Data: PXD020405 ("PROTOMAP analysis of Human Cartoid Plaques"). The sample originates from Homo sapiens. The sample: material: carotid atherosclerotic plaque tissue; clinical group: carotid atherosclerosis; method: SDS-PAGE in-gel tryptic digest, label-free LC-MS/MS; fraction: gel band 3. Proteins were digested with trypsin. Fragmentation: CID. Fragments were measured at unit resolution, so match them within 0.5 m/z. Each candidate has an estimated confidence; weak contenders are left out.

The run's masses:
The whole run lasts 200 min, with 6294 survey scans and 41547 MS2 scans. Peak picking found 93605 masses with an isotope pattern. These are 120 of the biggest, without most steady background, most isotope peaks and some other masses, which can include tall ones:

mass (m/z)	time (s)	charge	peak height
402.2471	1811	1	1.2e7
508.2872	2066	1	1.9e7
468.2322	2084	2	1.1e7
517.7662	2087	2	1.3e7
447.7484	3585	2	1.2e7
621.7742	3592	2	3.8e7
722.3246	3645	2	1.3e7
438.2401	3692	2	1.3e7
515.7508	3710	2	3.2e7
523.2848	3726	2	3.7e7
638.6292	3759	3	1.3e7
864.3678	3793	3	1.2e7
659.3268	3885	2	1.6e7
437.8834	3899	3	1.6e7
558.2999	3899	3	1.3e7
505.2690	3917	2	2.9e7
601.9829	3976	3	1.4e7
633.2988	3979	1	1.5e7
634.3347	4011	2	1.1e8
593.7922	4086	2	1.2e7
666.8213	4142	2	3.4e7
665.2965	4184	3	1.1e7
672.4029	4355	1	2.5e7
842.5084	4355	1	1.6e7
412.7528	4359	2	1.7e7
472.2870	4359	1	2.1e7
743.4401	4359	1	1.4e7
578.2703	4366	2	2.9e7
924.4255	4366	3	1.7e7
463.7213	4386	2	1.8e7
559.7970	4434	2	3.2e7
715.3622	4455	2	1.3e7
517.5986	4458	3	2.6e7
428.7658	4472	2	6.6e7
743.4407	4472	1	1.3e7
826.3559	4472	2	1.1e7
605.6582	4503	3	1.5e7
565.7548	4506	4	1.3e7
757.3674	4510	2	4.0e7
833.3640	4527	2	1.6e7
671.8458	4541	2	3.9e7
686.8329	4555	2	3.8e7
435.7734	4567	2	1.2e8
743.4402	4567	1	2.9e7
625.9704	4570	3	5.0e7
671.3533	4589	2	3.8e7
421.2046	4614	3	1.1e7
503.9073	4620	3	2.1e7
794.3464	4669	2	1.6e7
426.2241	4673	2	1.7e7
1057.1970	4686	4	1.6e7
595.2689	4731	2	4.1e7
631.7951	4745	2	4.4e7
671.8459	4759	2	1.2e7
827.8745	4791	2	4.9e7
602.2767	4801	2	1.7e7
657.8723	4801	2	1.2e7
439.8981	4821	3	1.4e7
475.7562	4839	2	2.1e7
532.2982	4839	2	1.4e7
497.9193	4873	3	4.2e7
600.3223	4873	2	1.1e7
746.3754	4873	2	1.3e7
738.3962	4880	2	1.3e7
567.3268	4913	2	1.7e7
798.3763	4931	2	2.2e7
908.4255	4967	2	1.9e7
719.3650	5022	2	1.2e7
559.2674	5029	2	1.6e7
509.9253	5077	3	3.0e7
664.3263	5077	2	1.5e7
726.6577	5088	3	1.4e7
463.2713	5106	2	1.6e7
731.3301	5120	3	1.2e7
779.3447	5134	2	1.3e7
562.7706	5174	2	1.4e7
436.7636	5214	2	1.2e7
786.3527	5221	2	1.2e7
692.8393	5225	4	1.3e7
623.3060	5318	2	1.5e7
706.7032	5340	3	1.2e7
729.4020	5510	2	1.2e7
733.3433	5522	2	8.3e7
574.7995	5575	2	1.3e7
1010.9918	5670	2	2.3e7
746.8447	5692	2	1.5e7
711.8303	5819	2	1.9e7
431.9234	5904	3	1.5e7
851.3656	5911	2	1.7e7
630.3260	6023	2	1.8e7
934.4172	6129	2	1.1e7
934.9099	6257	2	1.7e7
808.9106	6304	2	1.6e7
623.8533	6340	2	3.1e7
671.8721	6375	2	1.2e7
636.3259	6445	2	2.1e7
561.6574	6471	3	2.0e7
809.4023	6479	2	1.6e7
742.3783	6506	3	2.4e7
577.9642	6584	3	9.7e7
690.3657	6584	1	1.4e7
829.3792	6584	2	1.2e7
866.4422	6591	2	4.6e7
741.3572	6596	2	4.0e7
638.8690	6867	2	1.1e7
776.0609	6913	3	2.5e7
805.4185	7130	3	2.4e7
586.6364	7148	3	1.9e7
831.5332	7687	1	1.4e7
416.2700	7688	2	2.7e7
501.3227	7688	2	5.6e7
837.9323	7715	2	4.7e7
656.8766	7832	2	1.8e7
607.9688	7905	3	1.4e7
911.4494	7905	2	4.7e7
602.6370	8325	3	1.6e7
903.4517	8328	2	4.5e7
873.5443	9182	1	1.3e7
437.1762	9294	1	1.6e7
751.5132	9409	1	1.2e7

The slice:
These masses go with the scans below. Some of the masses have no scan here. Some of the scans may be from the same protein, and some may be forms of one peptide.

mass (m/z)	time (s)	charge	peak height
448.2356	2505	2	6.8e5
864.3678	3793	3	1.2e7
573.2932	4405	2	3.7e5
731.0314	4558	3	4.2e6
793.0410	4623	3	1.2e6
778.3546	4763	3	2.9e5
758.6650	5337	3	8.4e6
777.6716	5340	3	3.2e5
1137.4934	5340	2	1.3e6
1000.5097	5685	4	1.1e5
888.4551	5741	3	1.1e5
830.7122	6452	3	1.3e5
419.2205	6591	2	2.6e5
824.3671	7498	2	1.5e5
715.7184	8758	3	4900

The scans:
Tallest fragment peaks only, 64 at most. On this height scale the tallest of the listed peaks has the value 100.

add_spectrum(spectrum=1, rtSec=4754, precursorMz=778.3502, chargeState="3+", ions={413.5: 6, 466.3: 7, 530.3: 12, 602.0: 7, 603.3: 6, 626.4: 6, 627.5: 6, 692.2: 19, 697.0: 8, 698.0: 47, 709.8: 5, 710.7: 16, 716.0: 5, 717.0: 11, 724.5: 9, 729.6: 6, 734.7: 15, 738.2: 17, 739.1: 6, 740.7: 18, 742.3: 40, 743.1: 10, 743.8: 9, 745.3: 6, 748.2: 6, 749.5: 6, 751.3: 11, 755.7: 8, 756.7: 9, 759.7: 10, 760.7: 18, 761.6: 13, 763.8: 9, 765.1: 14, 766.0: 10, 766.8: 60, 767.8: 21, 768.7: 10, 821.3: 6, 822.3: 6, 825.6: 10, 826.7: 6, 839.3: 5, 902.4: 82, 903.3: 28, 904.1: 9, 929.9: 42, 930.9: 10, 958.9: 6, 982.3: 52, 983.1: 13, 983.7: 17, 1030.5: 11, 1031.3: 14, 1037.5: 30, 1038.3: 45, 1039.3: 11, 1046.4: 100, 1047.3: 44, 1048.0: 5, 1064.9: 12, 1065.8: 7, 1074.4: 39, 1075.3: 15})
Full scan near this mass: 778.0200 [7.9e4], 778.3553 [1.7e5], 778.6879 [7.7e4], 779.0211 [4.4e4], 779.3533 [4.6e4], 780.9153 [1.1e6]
Call: unknown

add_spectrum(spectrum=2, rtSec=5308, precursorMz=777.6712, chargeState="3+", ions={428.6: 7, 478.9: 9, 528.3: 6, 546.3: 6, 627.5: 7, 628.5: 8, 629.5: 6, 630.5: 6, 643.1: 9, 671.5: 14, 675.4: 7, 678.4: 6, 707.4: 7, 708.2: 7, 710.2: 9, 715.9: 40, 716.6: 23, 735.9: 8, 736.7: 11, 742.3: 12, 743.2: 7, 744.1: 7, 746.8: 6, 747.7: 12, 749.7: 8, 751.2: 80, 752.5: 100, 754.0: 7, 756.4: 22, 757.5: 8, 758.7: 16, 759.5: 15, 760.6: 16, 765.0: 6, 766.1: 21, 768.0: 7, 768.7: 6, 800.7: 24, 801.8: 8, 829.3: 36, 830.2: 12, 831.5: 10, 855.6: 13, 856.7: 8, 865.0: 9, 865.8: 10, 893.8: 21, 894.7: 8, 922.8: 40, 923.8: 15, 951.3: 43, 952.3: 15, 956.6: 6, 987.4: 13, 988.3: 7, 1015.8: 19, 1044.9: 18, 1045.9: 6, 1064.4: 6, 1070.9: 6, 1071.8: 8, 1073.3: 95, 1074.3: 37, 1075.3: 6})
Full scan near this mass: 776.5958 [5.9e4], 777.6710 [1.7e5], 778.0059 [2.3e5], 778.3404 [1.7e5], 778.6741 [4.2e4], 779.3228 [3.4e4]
Call: GEDEDEVSEAQE(cam)TPDHAIFR
Posterior probability: 0.35
Other candidates: GEDEDE(cam)VSEAQETPDHAIFR (0.15); GEDEDEVSE(cam)AQETPDHAIFR (0.05)
Source protein: Adipocyte enhancer-binding protein 1 (AEBP1, Q8IUX7), if the peptide is right
Peak annotations, taking the likeliest candidate:
| m/z | ion |
|---|---|
| 1073.3 | y18(2+) |
| 951.3 | y16(2+) |
| 715.9 | y18(3+) |
| 829.3 | y14(2+) |
| 893.8 | y15(2+) |
| 1015.8 | y17(2+) |
| 671.5 | y11(2+) |
| 855.6 | y7 |
| 643.1 | y5 |
| 478.9 | y8(2+) |
| 735.9 | y12(2+) |
| 856.7 | y7 13C |
| 675.4 | b6 |
| 956.6 | y8 |
| 546.3 | b5 |

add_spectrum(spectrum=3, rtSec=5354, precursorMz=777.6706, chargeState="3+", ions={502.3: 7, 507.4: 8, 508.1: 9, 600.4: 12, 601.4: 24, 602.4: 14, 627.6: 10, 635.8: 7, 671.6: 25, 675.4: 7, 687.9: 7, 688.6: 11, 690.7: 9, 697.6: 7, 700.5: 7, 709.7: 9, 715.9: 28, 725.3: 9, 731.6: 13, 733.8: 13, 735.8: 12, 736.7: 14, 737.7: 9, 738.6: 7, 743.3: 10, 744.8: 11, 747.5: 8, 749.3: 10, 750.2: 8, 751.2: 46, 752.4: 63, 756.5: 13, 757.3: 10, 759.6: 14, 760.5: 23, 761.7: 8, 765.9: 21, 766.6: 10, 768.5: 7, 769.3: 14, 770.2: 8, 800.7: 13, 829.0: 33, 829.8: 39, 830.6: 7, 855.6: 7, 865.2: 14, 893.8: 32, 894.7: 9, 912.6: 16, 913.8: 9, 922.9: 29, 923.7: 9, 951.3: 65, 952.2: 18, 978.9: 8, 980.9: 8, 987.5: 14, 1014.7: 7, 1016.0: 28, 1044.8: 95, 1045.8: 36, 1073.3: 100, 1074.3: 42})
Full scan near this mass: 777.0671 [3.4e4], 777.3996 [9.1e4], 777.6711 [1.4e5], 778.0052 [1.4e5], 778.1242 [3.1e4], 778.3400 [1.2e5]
Call: GEDEDEVSEAQETPDH(cam)AIFR
Posterior probability: 0.55
Other candidates: GEDEDEVSEAQETPD(cam)HAIFR (0.15)
Source protein: Adipocyte enhancer-binding protein 1 (AEBP1, Q8IUX7), if the peptide is right
Peak annotations, taking the likeliest candidate:
| m/z | ion |
|---|---|
| 1073.3 | y18(2+) |
| 951.3 | y16(2+) |
| 829.0 | y14(2+) |
| 893.8 | y15(2+) |
| 912.6 | y7 |
| 735.8 | y12(2+) |
| 913.8 | y7 13C |
| 700.5 | y5 |
| 635.8 | y10(2+) |
| 675.4 | b6 |

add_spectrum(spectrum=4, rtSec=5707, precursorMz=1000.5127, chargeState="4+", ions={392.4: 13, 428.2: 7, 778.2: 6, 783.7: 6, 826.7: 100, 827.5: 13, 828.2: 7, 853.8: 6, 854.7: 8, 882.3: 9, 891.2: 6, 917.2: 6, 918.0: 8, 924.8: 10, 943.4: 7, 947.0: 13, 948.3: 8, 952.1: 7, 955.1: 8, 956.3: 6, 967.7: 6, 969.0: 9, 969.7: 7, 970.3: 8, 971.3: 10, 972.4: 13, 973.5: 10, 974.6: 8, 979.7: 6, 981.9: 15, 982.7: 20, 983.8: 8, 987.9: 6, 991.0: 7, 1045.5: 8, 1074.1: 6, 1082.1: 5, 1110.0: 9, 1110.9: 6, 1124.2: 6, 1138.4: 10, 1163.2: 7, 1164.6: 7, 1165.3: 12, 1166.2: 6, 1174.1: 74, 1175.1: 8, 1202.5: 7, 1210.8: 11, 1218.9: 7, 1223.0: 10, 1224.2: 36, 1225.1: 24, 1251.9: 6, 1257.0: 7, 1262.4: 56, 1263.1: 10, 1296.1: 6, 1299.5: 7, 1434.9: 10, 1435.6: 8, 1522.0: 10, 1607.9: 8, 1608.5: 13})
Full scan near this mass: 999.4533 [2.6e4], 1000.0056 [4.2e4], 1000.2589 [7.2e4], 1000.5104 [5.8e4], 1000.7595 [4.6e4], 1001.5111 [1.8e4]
Call: RAQQEQLLLQKQLQQQQQQP(ox)PSQLC(cam)TAPASSHER
Posterior probability: 0.15
Other candidates: RAQQEQLLLQKQLQQQQQQPP(ox)SQLC(cam)TAPASSHER (0.15)
Source protein: PALM2-AKAP2 fusion protein (PALM2AKAP2, Q9Y2D5), if the peptide is right
Peak annotations, taking the likeliest candidate:
| m/z | ion |
|---|---|
| 1174.1 | b19(2+) |
| 981.9 | b16(2+) |
| 392.4 | y7(2+) |
| 924.8 | b23(3+) |
| 1110.0 | b18(2+) |
| 854.7 | b7 or y8 |
| 1045.5 | b17(2+) |
| 1164.6 | b19-H2O(2+) |

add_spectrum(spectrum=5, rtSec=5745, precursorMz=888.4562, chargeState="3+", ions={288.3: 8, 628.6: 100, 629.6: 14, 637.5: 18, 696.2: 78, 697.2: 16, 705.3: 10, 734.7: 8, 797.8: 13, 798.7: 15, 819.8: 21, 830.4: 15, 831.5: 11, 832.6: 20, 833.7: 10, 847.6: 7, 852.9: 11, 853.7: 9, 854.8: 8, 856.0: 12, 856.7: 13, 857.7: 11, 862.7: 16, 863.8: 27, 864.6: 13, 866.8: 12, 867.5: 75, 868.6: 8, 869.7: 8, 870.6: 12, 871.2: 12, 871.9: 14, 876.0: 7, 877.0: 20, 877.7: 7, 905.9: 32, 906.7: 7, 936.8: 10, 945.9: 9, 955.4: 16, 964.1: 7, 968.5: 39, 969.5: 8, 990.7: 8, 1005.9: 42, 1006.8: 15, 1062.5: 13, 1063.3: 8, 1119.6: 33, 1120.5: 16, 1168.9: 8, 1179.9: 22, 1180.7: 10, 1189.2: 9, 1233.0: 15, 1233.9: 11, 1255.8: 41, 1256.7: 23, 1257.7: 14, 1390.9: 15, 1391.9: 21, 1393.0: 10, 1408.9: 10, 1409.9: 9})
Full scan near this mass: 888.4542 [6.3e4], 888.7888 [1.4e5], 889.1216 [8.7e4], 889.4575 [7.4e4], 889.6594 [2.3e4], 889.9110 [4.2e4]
Call: QAQVNLTVVDKPDPPAGTPC(cam)ASD(me)IR
Posterior probability: 0.85
Other candidates: none
Source protein: Myosin light chain kinase, smooth muscle (MYLK, Q15746)
Peak annotations:
| m/z | ion |
|---|---|
| 628.6 | y12(2+) |
| 696.2 | b13-H2O(2+) or b13-NH3(2+) |
| 1005.9 | y19(2+) |
| 1255.8 | y12 |
| 1119.6 | y21(2+) |
| 905.9 | y17(2+) |
| 1256.7 | y12 13C |
| 832.6 | y7 |
| 955.4 | y18(2+) |
| 1233.0 | y23(2+) |
| 798.7 | y15(2+) |
| 1062.5 | y20(2+) |
| 856.0 | y16(2+) |
| 833.7 | y7 13C |
| 705.3 | b13(2+) |
| 1408.9 | b13 |
| 1409.9 | b13 13C |
| 1168.9 | y22(2+) |
| 734.7 | y14(2+) |
| 990.7 | y9 |

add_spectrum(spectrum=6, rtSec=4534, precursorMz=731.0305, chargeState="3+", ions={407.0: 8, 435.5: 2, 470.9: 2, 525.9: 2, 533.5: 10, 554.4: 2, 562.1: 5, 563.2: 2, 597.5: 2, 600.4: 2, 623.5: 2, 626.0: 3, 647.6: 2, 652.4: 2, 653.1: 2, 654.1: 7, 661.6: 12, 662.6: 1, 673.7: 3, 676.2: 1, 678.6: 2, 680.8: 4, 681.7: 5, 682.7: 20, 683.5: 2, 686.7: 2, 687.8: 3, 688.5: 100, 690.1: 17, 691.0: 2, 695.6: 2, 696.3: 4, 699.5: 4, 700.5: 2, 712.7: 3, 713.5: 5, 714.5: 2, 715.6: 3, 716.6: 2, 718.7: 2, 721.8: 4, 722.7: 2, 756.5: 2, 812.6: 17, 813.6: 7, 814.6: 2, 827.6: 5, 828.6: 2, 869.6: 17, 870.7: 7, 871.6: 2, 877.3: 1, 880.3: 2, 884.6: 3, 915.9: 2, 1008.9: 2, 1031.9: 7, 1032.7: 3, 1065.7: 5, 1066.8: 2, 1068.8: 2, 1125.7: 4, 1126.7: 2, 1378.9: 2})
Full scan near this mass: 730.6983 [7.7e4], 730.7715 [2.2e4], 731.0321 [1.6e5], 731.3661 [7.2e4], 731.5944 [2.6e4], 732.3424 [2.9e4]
Call: not identified

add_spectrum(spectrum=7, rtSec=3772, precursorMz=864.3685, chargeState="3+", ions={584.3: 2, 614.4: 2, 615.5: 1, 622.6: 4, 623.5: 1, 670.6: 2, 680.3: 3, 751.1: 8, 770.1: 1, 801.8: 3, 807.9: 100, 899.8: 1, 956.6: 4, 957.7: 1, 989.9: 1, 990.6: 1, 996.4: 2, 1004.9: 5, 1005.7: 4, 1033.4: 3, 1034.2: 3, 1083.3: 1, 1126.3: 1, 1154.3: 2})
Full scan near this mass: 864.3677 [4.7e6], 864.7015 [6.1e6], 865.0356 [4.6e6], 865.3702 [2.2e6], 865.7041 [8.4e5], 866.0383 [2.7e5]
Call: none found

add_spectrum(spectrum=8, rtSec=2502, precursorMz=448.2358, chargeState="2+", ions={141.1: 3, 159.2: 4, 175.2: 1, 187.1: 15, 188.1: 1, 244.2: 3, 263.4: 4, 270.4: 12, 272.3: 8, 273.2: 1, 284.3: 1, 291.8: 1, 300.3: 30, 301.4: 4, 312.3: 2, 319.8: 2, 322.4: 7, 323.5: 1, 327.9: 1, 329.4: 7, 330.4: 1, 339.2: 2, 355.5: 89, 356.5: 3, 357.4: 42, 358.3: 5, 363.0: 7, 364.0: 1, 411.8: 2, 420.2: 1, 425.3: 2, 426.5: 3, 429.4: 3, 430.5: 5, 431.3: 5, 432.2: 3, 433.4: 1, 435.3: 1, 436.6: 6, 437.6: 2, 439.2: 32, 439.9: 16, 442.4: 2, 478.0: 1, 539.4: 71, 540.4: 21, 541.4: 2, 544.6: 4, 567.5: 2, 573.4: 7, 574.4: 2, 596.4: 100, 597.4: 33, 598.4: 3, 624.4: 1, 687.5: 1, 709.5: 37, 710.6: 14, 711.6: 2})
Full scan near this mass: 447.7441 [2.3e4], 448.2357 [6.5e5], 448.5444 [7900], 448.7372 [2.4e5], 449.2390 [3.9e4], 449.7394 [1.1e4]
Call: GEIGPP(ox)GPR
Posterior probability: 0.75
Other candidates: none
Source protein: Collagen alpha-1(V) chain (COL5A1, P20908), if the peptide is right
Peak annotations:
| m/z | ion |
|---|---|
| 596.4 | y6 |
| 355.5 | y7(2+) |
| 539.4 | y5 |
| 357.4 | b4 |
| 709.5 | y7 |
| 597.4 | y6 13C |
| 439.2 | precursor-H2O(2+) |
| 300.3 | b3 |
| 540.4 | y5 13C |
| 187.1 | b2 |
| 710.6 | y7 13C |
| 270.4 | y5(2+) |
| 329.4 | y3 |
| 358.3 | b4 13C |
| 159.2 | a2 |
| 442.4 | y4 |

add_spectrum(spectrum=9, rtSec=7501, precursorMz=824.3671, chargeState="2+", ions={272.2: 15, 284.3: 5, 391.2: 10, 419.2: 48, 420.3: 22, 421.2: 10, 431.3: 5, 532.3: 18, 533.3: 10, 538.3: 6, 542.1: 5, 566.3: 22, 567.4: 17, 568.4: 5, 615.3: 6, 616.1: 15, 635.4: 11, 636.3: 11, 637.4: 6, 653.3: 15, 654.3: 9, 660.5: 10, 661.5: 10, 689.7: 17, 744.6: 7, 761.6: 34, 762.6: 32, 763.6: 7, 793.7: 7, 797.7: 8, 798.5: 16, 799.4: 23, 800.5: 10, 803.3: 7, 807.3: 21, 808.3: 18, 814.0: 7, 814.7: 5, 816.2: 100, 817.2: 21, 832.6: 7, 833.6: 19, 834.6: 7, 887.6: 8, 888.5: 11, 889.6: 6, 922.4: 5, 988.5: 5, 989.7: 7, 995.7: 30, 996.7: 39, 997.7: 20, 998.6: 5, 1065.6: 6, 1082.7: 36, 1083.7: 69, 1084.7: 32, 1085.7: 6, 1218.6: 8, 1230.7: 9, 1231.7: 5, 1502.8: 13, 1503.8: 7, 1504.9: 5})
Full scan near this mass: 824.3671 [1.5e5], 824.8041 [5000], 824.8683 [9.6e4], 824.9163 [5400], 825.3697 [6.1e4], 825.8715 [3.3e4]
Call: C(pyrocam)QFFSYATQTFHK
Posterior probability: 0.90
Other candidates: none
Source protein: Plasma kallikrein (KLKB1, P03952)
Peak annotations:
| m/z | ion |
|---|---|
| 419.2 | b3 |
| 1082.7 | y9 |
| 761.6 | y6 |
| 995.7 | y8 |
| 566.3 | b4 |
| 532.3 | y4 |
| 653.3 | b5 |
| 272.2 | b2 |
| 636.3 | b5-NH3 |
| 635.4 | b5-H2O |
| 391.2 | a3 |
| 660.5 | y5 |
| 887.6 | b7 |
| 832.6 | y7 |
| 615.3 | y10(2+) |
| 1065.6 | y9-NH3 |
| 538.3 | a4 |
| 284.3 | y2 |
| 431.3 | y3 |
| 988.5 | b8 |

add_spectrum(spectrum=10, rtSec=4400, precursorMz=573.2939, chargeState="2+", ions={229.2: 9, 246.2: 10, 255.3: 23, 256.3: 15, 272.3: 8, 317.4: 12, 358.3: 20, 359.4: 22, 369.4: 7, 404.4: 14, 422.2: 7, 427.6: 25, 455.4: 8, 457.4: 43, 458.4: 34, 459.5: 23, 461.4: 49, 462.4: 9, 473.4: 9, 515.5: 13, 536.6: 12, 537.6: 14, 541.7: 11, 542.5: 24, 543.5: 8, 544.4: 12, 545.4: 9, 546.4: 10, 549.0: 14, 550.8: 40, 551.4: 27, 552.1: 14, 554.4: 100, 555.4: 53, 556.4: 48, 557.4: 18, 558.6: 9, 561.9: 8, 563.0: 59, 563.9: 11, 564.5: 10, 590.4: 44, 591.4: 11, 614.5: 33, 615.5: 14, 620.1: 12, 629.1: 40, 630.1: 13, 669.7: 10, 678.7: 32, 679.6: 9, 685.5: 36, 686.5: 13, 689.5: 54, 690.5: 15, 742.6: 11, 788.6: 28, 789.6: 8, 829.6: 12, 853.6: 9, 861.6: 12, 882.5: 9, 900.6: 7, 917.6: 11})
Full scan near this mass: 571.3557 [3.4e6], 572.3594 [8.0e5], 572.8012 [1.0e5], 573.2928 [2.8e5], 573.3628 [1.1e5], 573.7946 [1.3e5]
Call: DLEVVEGSAAR
Posterior probability: 0.99
Other candidates: none
Source protein: Myosin light chain kinase, smooth muscle (MYLK, Q15746)
Peak annotations:
| m/z | ion |
|---|---|
| 689.5 | y7 |
| 461.4 | y5 |
| 590.4 | y6 |
| 457.4 | b4 |
| 685.5 | b6 |
| 788.6 | y8 |
| 358.3 | b3 |
| 690.5 | y7 13C |
| 404.4 | y4 |
| 686.5 | b6 13C |
| 829.6 | b8 |
| 317.4 | y3 |
| 591.4 | y6 13C |
| 742.6 | b7 |
| 917.6 | y9 |
| 246.2 | y2 |
| 564.5 | precursor-H2O(2+) |
| 882.5 | b9-H2O |
| 229.2 | b2 |
| 462.4 | y5 13C |
| 789.6 | y8 13C |

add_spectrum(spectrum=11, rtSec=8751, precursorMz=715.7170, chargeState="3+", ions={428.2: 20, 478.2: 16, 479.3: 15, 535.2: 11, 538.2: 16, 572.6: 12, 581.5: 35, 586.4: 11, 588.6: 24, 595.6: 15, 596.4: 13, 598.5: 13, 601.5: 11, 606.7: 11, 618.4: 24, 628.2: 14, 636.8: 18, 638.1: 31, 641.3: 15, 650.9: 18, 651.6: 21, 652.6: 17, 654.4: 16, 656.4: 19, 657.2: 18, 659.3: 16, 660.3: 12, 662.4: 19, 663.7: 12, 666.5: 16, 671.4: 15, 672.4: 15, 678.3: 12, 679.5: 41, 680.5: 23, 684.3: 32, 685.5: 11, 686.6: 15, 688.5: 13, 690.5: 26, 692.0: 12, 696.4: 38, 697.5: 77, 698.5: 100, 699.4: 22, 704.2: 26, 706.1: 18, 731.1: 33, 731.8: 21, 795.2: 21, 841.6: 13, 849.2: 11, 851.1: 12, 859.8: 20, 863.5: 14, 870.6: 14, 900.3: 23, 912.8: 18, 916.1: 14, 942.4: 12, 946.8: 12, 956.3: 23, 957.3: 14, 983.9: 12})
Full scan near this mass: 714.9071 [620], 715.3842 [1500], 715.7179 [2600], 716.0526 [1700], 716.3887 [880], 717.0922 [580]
Call: SNLIQQWLSQQSDLGVISK with an M+1 precursor
Posterior probability: 0.85
Other candidates: none
Source protein: CD109 antigen (CD109, Q6YHK3)
Peak annotations:
| m/z | ion |
|---|---|
| 698.5 | b12-H2O(2+) |
| 581.5 | y11(2+) |
| 731.1 | y13(2+) |
| 684.3 | b6 |
| 638.1 | y12(2+) |
| 795.2 | y14(2+) |
| 428.2 | b4 |
| 538.2 | b5-H2O or y10(2+) |
| 685.5 | b6 13C |

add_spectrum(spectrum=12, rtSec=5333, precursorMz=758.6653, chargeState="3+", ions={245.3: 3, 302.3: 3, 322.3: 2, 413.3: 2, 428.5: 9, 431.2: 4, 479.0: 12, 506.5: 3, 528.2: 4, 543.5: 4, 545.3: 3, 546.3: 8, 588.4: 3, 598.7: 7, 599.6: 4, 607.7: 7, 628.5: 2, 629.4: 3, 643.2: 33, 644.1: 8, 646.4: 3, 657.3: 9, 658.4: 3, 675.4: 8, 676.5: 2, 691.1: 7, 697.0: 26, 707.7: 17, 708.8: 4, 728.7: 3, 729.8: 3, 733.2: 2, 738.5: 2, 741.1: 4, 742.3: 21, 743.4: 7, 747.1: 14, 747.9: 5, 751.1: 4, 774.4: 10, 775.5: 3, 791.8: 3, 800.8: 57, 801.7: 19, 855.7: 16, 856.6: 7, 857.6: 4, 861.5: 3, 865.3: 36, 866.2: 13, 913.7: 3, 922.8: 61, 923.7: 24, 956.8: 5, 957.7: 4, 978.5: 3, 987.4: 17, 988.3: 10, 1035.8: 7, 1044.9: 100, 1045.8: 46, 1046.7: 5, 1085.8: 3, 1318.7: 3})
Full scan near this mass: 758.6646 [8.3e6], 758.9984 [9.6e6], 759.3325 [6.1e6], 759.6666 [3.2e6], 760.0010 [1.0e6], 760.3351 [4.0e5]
Call: GEDEDEVSEAQETPDHAIFR
Posterior probability: 0.99
Other candidates: none
Source protein: Adipocyte enhancer-binding protein 1 (AEBP1, Q8IUX7)
Peak annotations:
| m/z | ion |
|---|---|
| 1044.9 | y18(2+) |
| 922.8 | y16(2+) |
| 800.8 | y14(2+) |
| 865.3 | y15(2+) |
| 643.2 | y11(2+) |
| 697.0 | y18(3+) |
| 742.3 | y13-H2O(2+) or y13-NH3(2+) |
| 987.4 | y17(2+) |
| 707.7 | y12(2+) |
| 855.7 | y7 |
| 479.0 | y8(2+) |
| 774.4 | b7 |
| 657.3 | b6-H2O |
| 428.5 | y7(2+) |
| 675.4 | b6 |
| 546.3 | b5 |
| 856.6 | y7 13C |
| 607.7 | y10(2+) |
| 956.8 | y8 |
| 431.2 | b4 |
| 543.5 | y9(2+) |
| 751.1 | y13(2+) |
| 775.5 | b7 13C |
| 861.5 | b8 |
| 302.3 | b3 |
| 506.5 | y4 |
| 1085.8 | y9 |
| 658.4 | b6-H2O 13C |
| 1318.7 | b12 |
| 413.3 | b4-H2O |
| 676.5 | b6 13C |
| 322.3 | y2 |

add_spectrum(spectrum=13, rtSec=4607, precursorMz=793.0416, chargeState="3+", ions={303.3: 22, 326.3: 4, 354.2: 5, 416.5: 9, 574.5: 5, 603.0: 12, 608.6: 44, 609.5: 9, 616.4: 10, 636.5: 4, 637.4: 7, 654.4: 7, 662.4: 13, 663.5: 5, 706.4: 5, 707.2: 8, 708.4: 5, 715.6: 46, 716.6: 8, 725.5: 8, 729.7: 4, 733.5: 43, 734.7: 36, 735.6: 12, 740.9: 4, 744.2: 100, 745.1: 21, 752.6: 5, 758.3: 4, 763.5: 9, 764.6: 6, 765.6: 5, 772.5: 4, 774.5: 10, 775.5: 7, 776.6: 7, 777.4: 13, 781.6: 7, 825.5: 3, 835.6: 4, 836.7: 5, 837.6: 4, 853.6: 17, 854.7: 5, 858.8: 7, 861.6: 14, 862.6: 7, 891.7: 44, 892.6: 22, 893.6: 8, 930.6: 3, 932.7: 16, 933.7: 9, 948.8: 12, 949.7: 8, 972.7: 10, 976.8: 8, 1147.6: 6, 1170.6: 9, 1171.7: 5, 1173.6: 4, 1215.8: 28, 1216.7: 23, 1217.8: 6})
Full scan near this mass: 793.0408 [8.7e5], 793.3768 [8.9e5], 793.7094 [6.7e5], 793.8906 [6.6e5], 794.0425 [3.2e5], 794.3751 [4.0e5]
Call: TGPP(ox)GPP(ox)GVVGPQGPTGETGPM(ox)GER
Posterior probability: 0.25
Other candidates: TGPP(ox)GPP(ox)GVVGPQGPTGETGP(ox)MGER (0.05)
Source protein: Collagen alpha-1(V) chain (COL5A1, P20908), if the peptide is right
Peak annotations, taking the likeliest candidate:
| m/z | ion |
|---|---|
| 744.2 | y15(2+) |
| 715.6 | y14(2+) |
| 891.7 | b10 |
| 303.3 | y5(2+) |
| 932.7 | y9-NH3 |
| 662.4 | y6 |
| 948.8 | b11 |
| 603.0 | y12(2+) |
| 774.5 | b9-H2O |
| 763.5 | y7 |
| 933.7 | y9-NH3 13C |
| 976.8 | y20(2+) |
| 858.8 | b19(2+) |
| 775.5 | b9-H2O 13C |
| 1147.6 | y11 |
| 663.5 | y6 13C |
| 574.5 | y11(2+) |
| 636.5 | b7 |
| 1173.6 | b13 |
| 930.6 | b11-H2O |

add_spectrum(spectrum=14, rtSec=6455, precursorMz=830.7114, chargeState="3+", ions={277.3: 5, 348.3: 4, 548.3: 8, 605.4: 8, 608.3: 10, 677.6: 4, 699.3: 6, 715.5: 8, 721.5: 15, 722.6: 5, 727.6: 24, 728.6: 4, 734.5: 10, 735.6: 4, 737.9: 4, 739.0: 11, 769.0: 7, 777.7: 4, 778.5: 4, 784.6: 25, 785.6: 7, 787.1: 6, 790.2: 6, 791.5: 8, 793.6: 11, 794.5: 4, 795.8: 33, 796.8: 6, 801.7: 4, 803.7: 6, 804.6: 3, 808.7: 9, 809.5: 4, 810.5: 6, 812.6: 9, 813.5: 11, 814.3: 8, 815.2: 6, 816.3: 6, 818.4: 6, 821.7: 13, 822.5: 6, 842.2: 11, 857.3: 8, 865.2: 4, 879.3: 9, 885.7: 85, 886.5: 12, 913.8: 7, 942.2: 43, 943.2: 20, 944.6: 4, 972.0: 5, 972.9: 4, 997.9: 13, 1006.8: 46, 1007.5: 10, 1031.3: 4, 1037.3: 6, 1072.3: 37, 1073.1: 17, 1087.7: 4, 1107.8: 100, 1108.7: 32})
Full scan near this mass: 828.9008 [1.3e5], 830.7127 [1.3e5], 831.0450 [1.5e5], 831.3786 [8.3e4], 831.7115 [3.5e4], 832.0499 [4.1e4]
Call: IYAMEISDNPGEHELGEPE(cam)FR
Posterior probability: 0.20
Other candidates: IYAMEISDNPGEHELGE(cam)PEFR (0.15); IYAMEISDNPGEH(cam)ELGEPEFR (0.15); IYAMEISDNPGE(cam)HELGEPEFR (0.15)
Source protein: Adipocyte enhancer-binding protein 1 (AEBP1, Q8IUX7), if the peptide is right
Peak annotations, taking the likeliest candidate:
| m/z | ion |
|---|---|
| 1107.8 | y19(2+) |
| 885.7 | y15(2+) |
| 1006.8 | y17(2+) |
| 942.2 | y16(2+) |
| 1072.3 | y18(2+) |
| 784.6 | y13(2+) |
| 727.6 | y12(2+) |
| 721.5 | b6 |
| 739.0 | y19(3+) |
| 842.2 | y14(2+) |
| 608.3 | b5 |
| 734.5 | y5 |
| 879.3 | b16(2+) |
| 808.7 | b7 |
| 791.5 | y6 |
| 605.4 | y4 |
| 722.6 | b6 13C |
| 277.3 | b2 |
| 735.6 | y5 13C |
| 348.3 | b3 |
| 809.5 | b7 13C |

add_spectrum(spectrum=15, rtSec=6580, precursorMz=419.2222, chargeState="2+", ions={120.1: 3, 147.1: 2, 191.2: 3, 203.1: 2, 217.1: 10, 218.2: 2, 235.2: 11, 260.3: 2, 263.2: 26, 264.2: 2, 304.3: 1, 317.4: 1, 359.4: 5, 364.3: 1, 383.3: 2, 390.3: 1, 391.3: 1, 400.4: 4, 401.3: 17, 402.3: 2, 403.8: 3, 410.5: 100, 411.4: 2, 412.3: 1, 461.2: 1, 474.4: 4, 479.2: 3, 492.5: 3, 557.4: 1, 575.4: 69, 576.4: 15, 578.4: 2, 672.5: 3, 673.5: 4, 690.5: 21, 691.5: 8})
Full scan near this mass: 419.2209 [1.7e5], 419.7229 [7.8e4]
Call: M(ox)ESLTLK
Posterior probability: 0.30
Other candidates: YSP(ox)DVLK (0.05); GC(cam)NFVLK (0.05)
Peak annotations, taking the likeliest candidate:
| m/z | ion |
|---|---|
| 410.5 | precursor-H2O(2+) |
| 690.5 | y6 |
| 474.4 | y4 |
| 120.1 | a1 |
| 672.5 | y6-H2O |
| 147.1 | y1 |

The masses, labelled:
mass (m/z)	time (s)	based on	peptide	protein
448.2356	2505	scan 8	GEIGPP(ox)GPR (uncertain)	COL5A1, if the peptide is right
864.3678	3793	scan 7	no label	-
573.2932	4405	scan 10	DLEVVEGSAAR	MYLK
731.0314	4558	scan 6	no label	-
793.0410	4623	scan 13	TGPP(ox)GPP(ox)GVVGPQGPTGETGPM(ox)GER (only a guess)	COL5A1, if the peptide is right
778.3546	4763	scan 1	no label	-
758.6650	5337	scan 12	GEDEDEVSEAQETPDHAIFR	AEBP1
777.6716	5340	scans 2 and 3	GEDEDEVSEAQETPDH(cam)AIFR (uncertain)	AEBP1, if the peptide is right
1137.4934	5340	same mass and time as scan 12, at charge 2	GEDEDEVSEAQETPDHAIFR	AEBP1
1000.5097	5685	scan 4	RAQQEQLLLQKQLQQQQQQP(ox)PSQLC(cam)TAPASSHER (only a guess)	PALM2AKAP2, if the peptide is right
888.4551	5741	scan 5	QAQVNLTVVDKPDPPAGTPC(cam)ASD(me)IR	MYLK
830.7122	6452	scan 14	IYAMEISDNPGEHELGEPE(cam)FR (only a guess)	AEBP1, if the peptide is right
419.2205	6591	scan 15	M(ox)ESLTLK (only a guess)	-
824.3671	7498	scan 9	C(pyrocam)QFFSYATQTFHK	KLKB1
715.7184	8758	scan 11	SNLIQQWLSQQSDLGVISK with an M+1 precursor	CD109

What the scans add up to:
- Scans 5 and 10: 2 peptides of Myosin light chain kinase, smooth muscle (MYLK, Q15746). These scans cover residues 1320-1344 and 1817-1827 of its 1914 residues.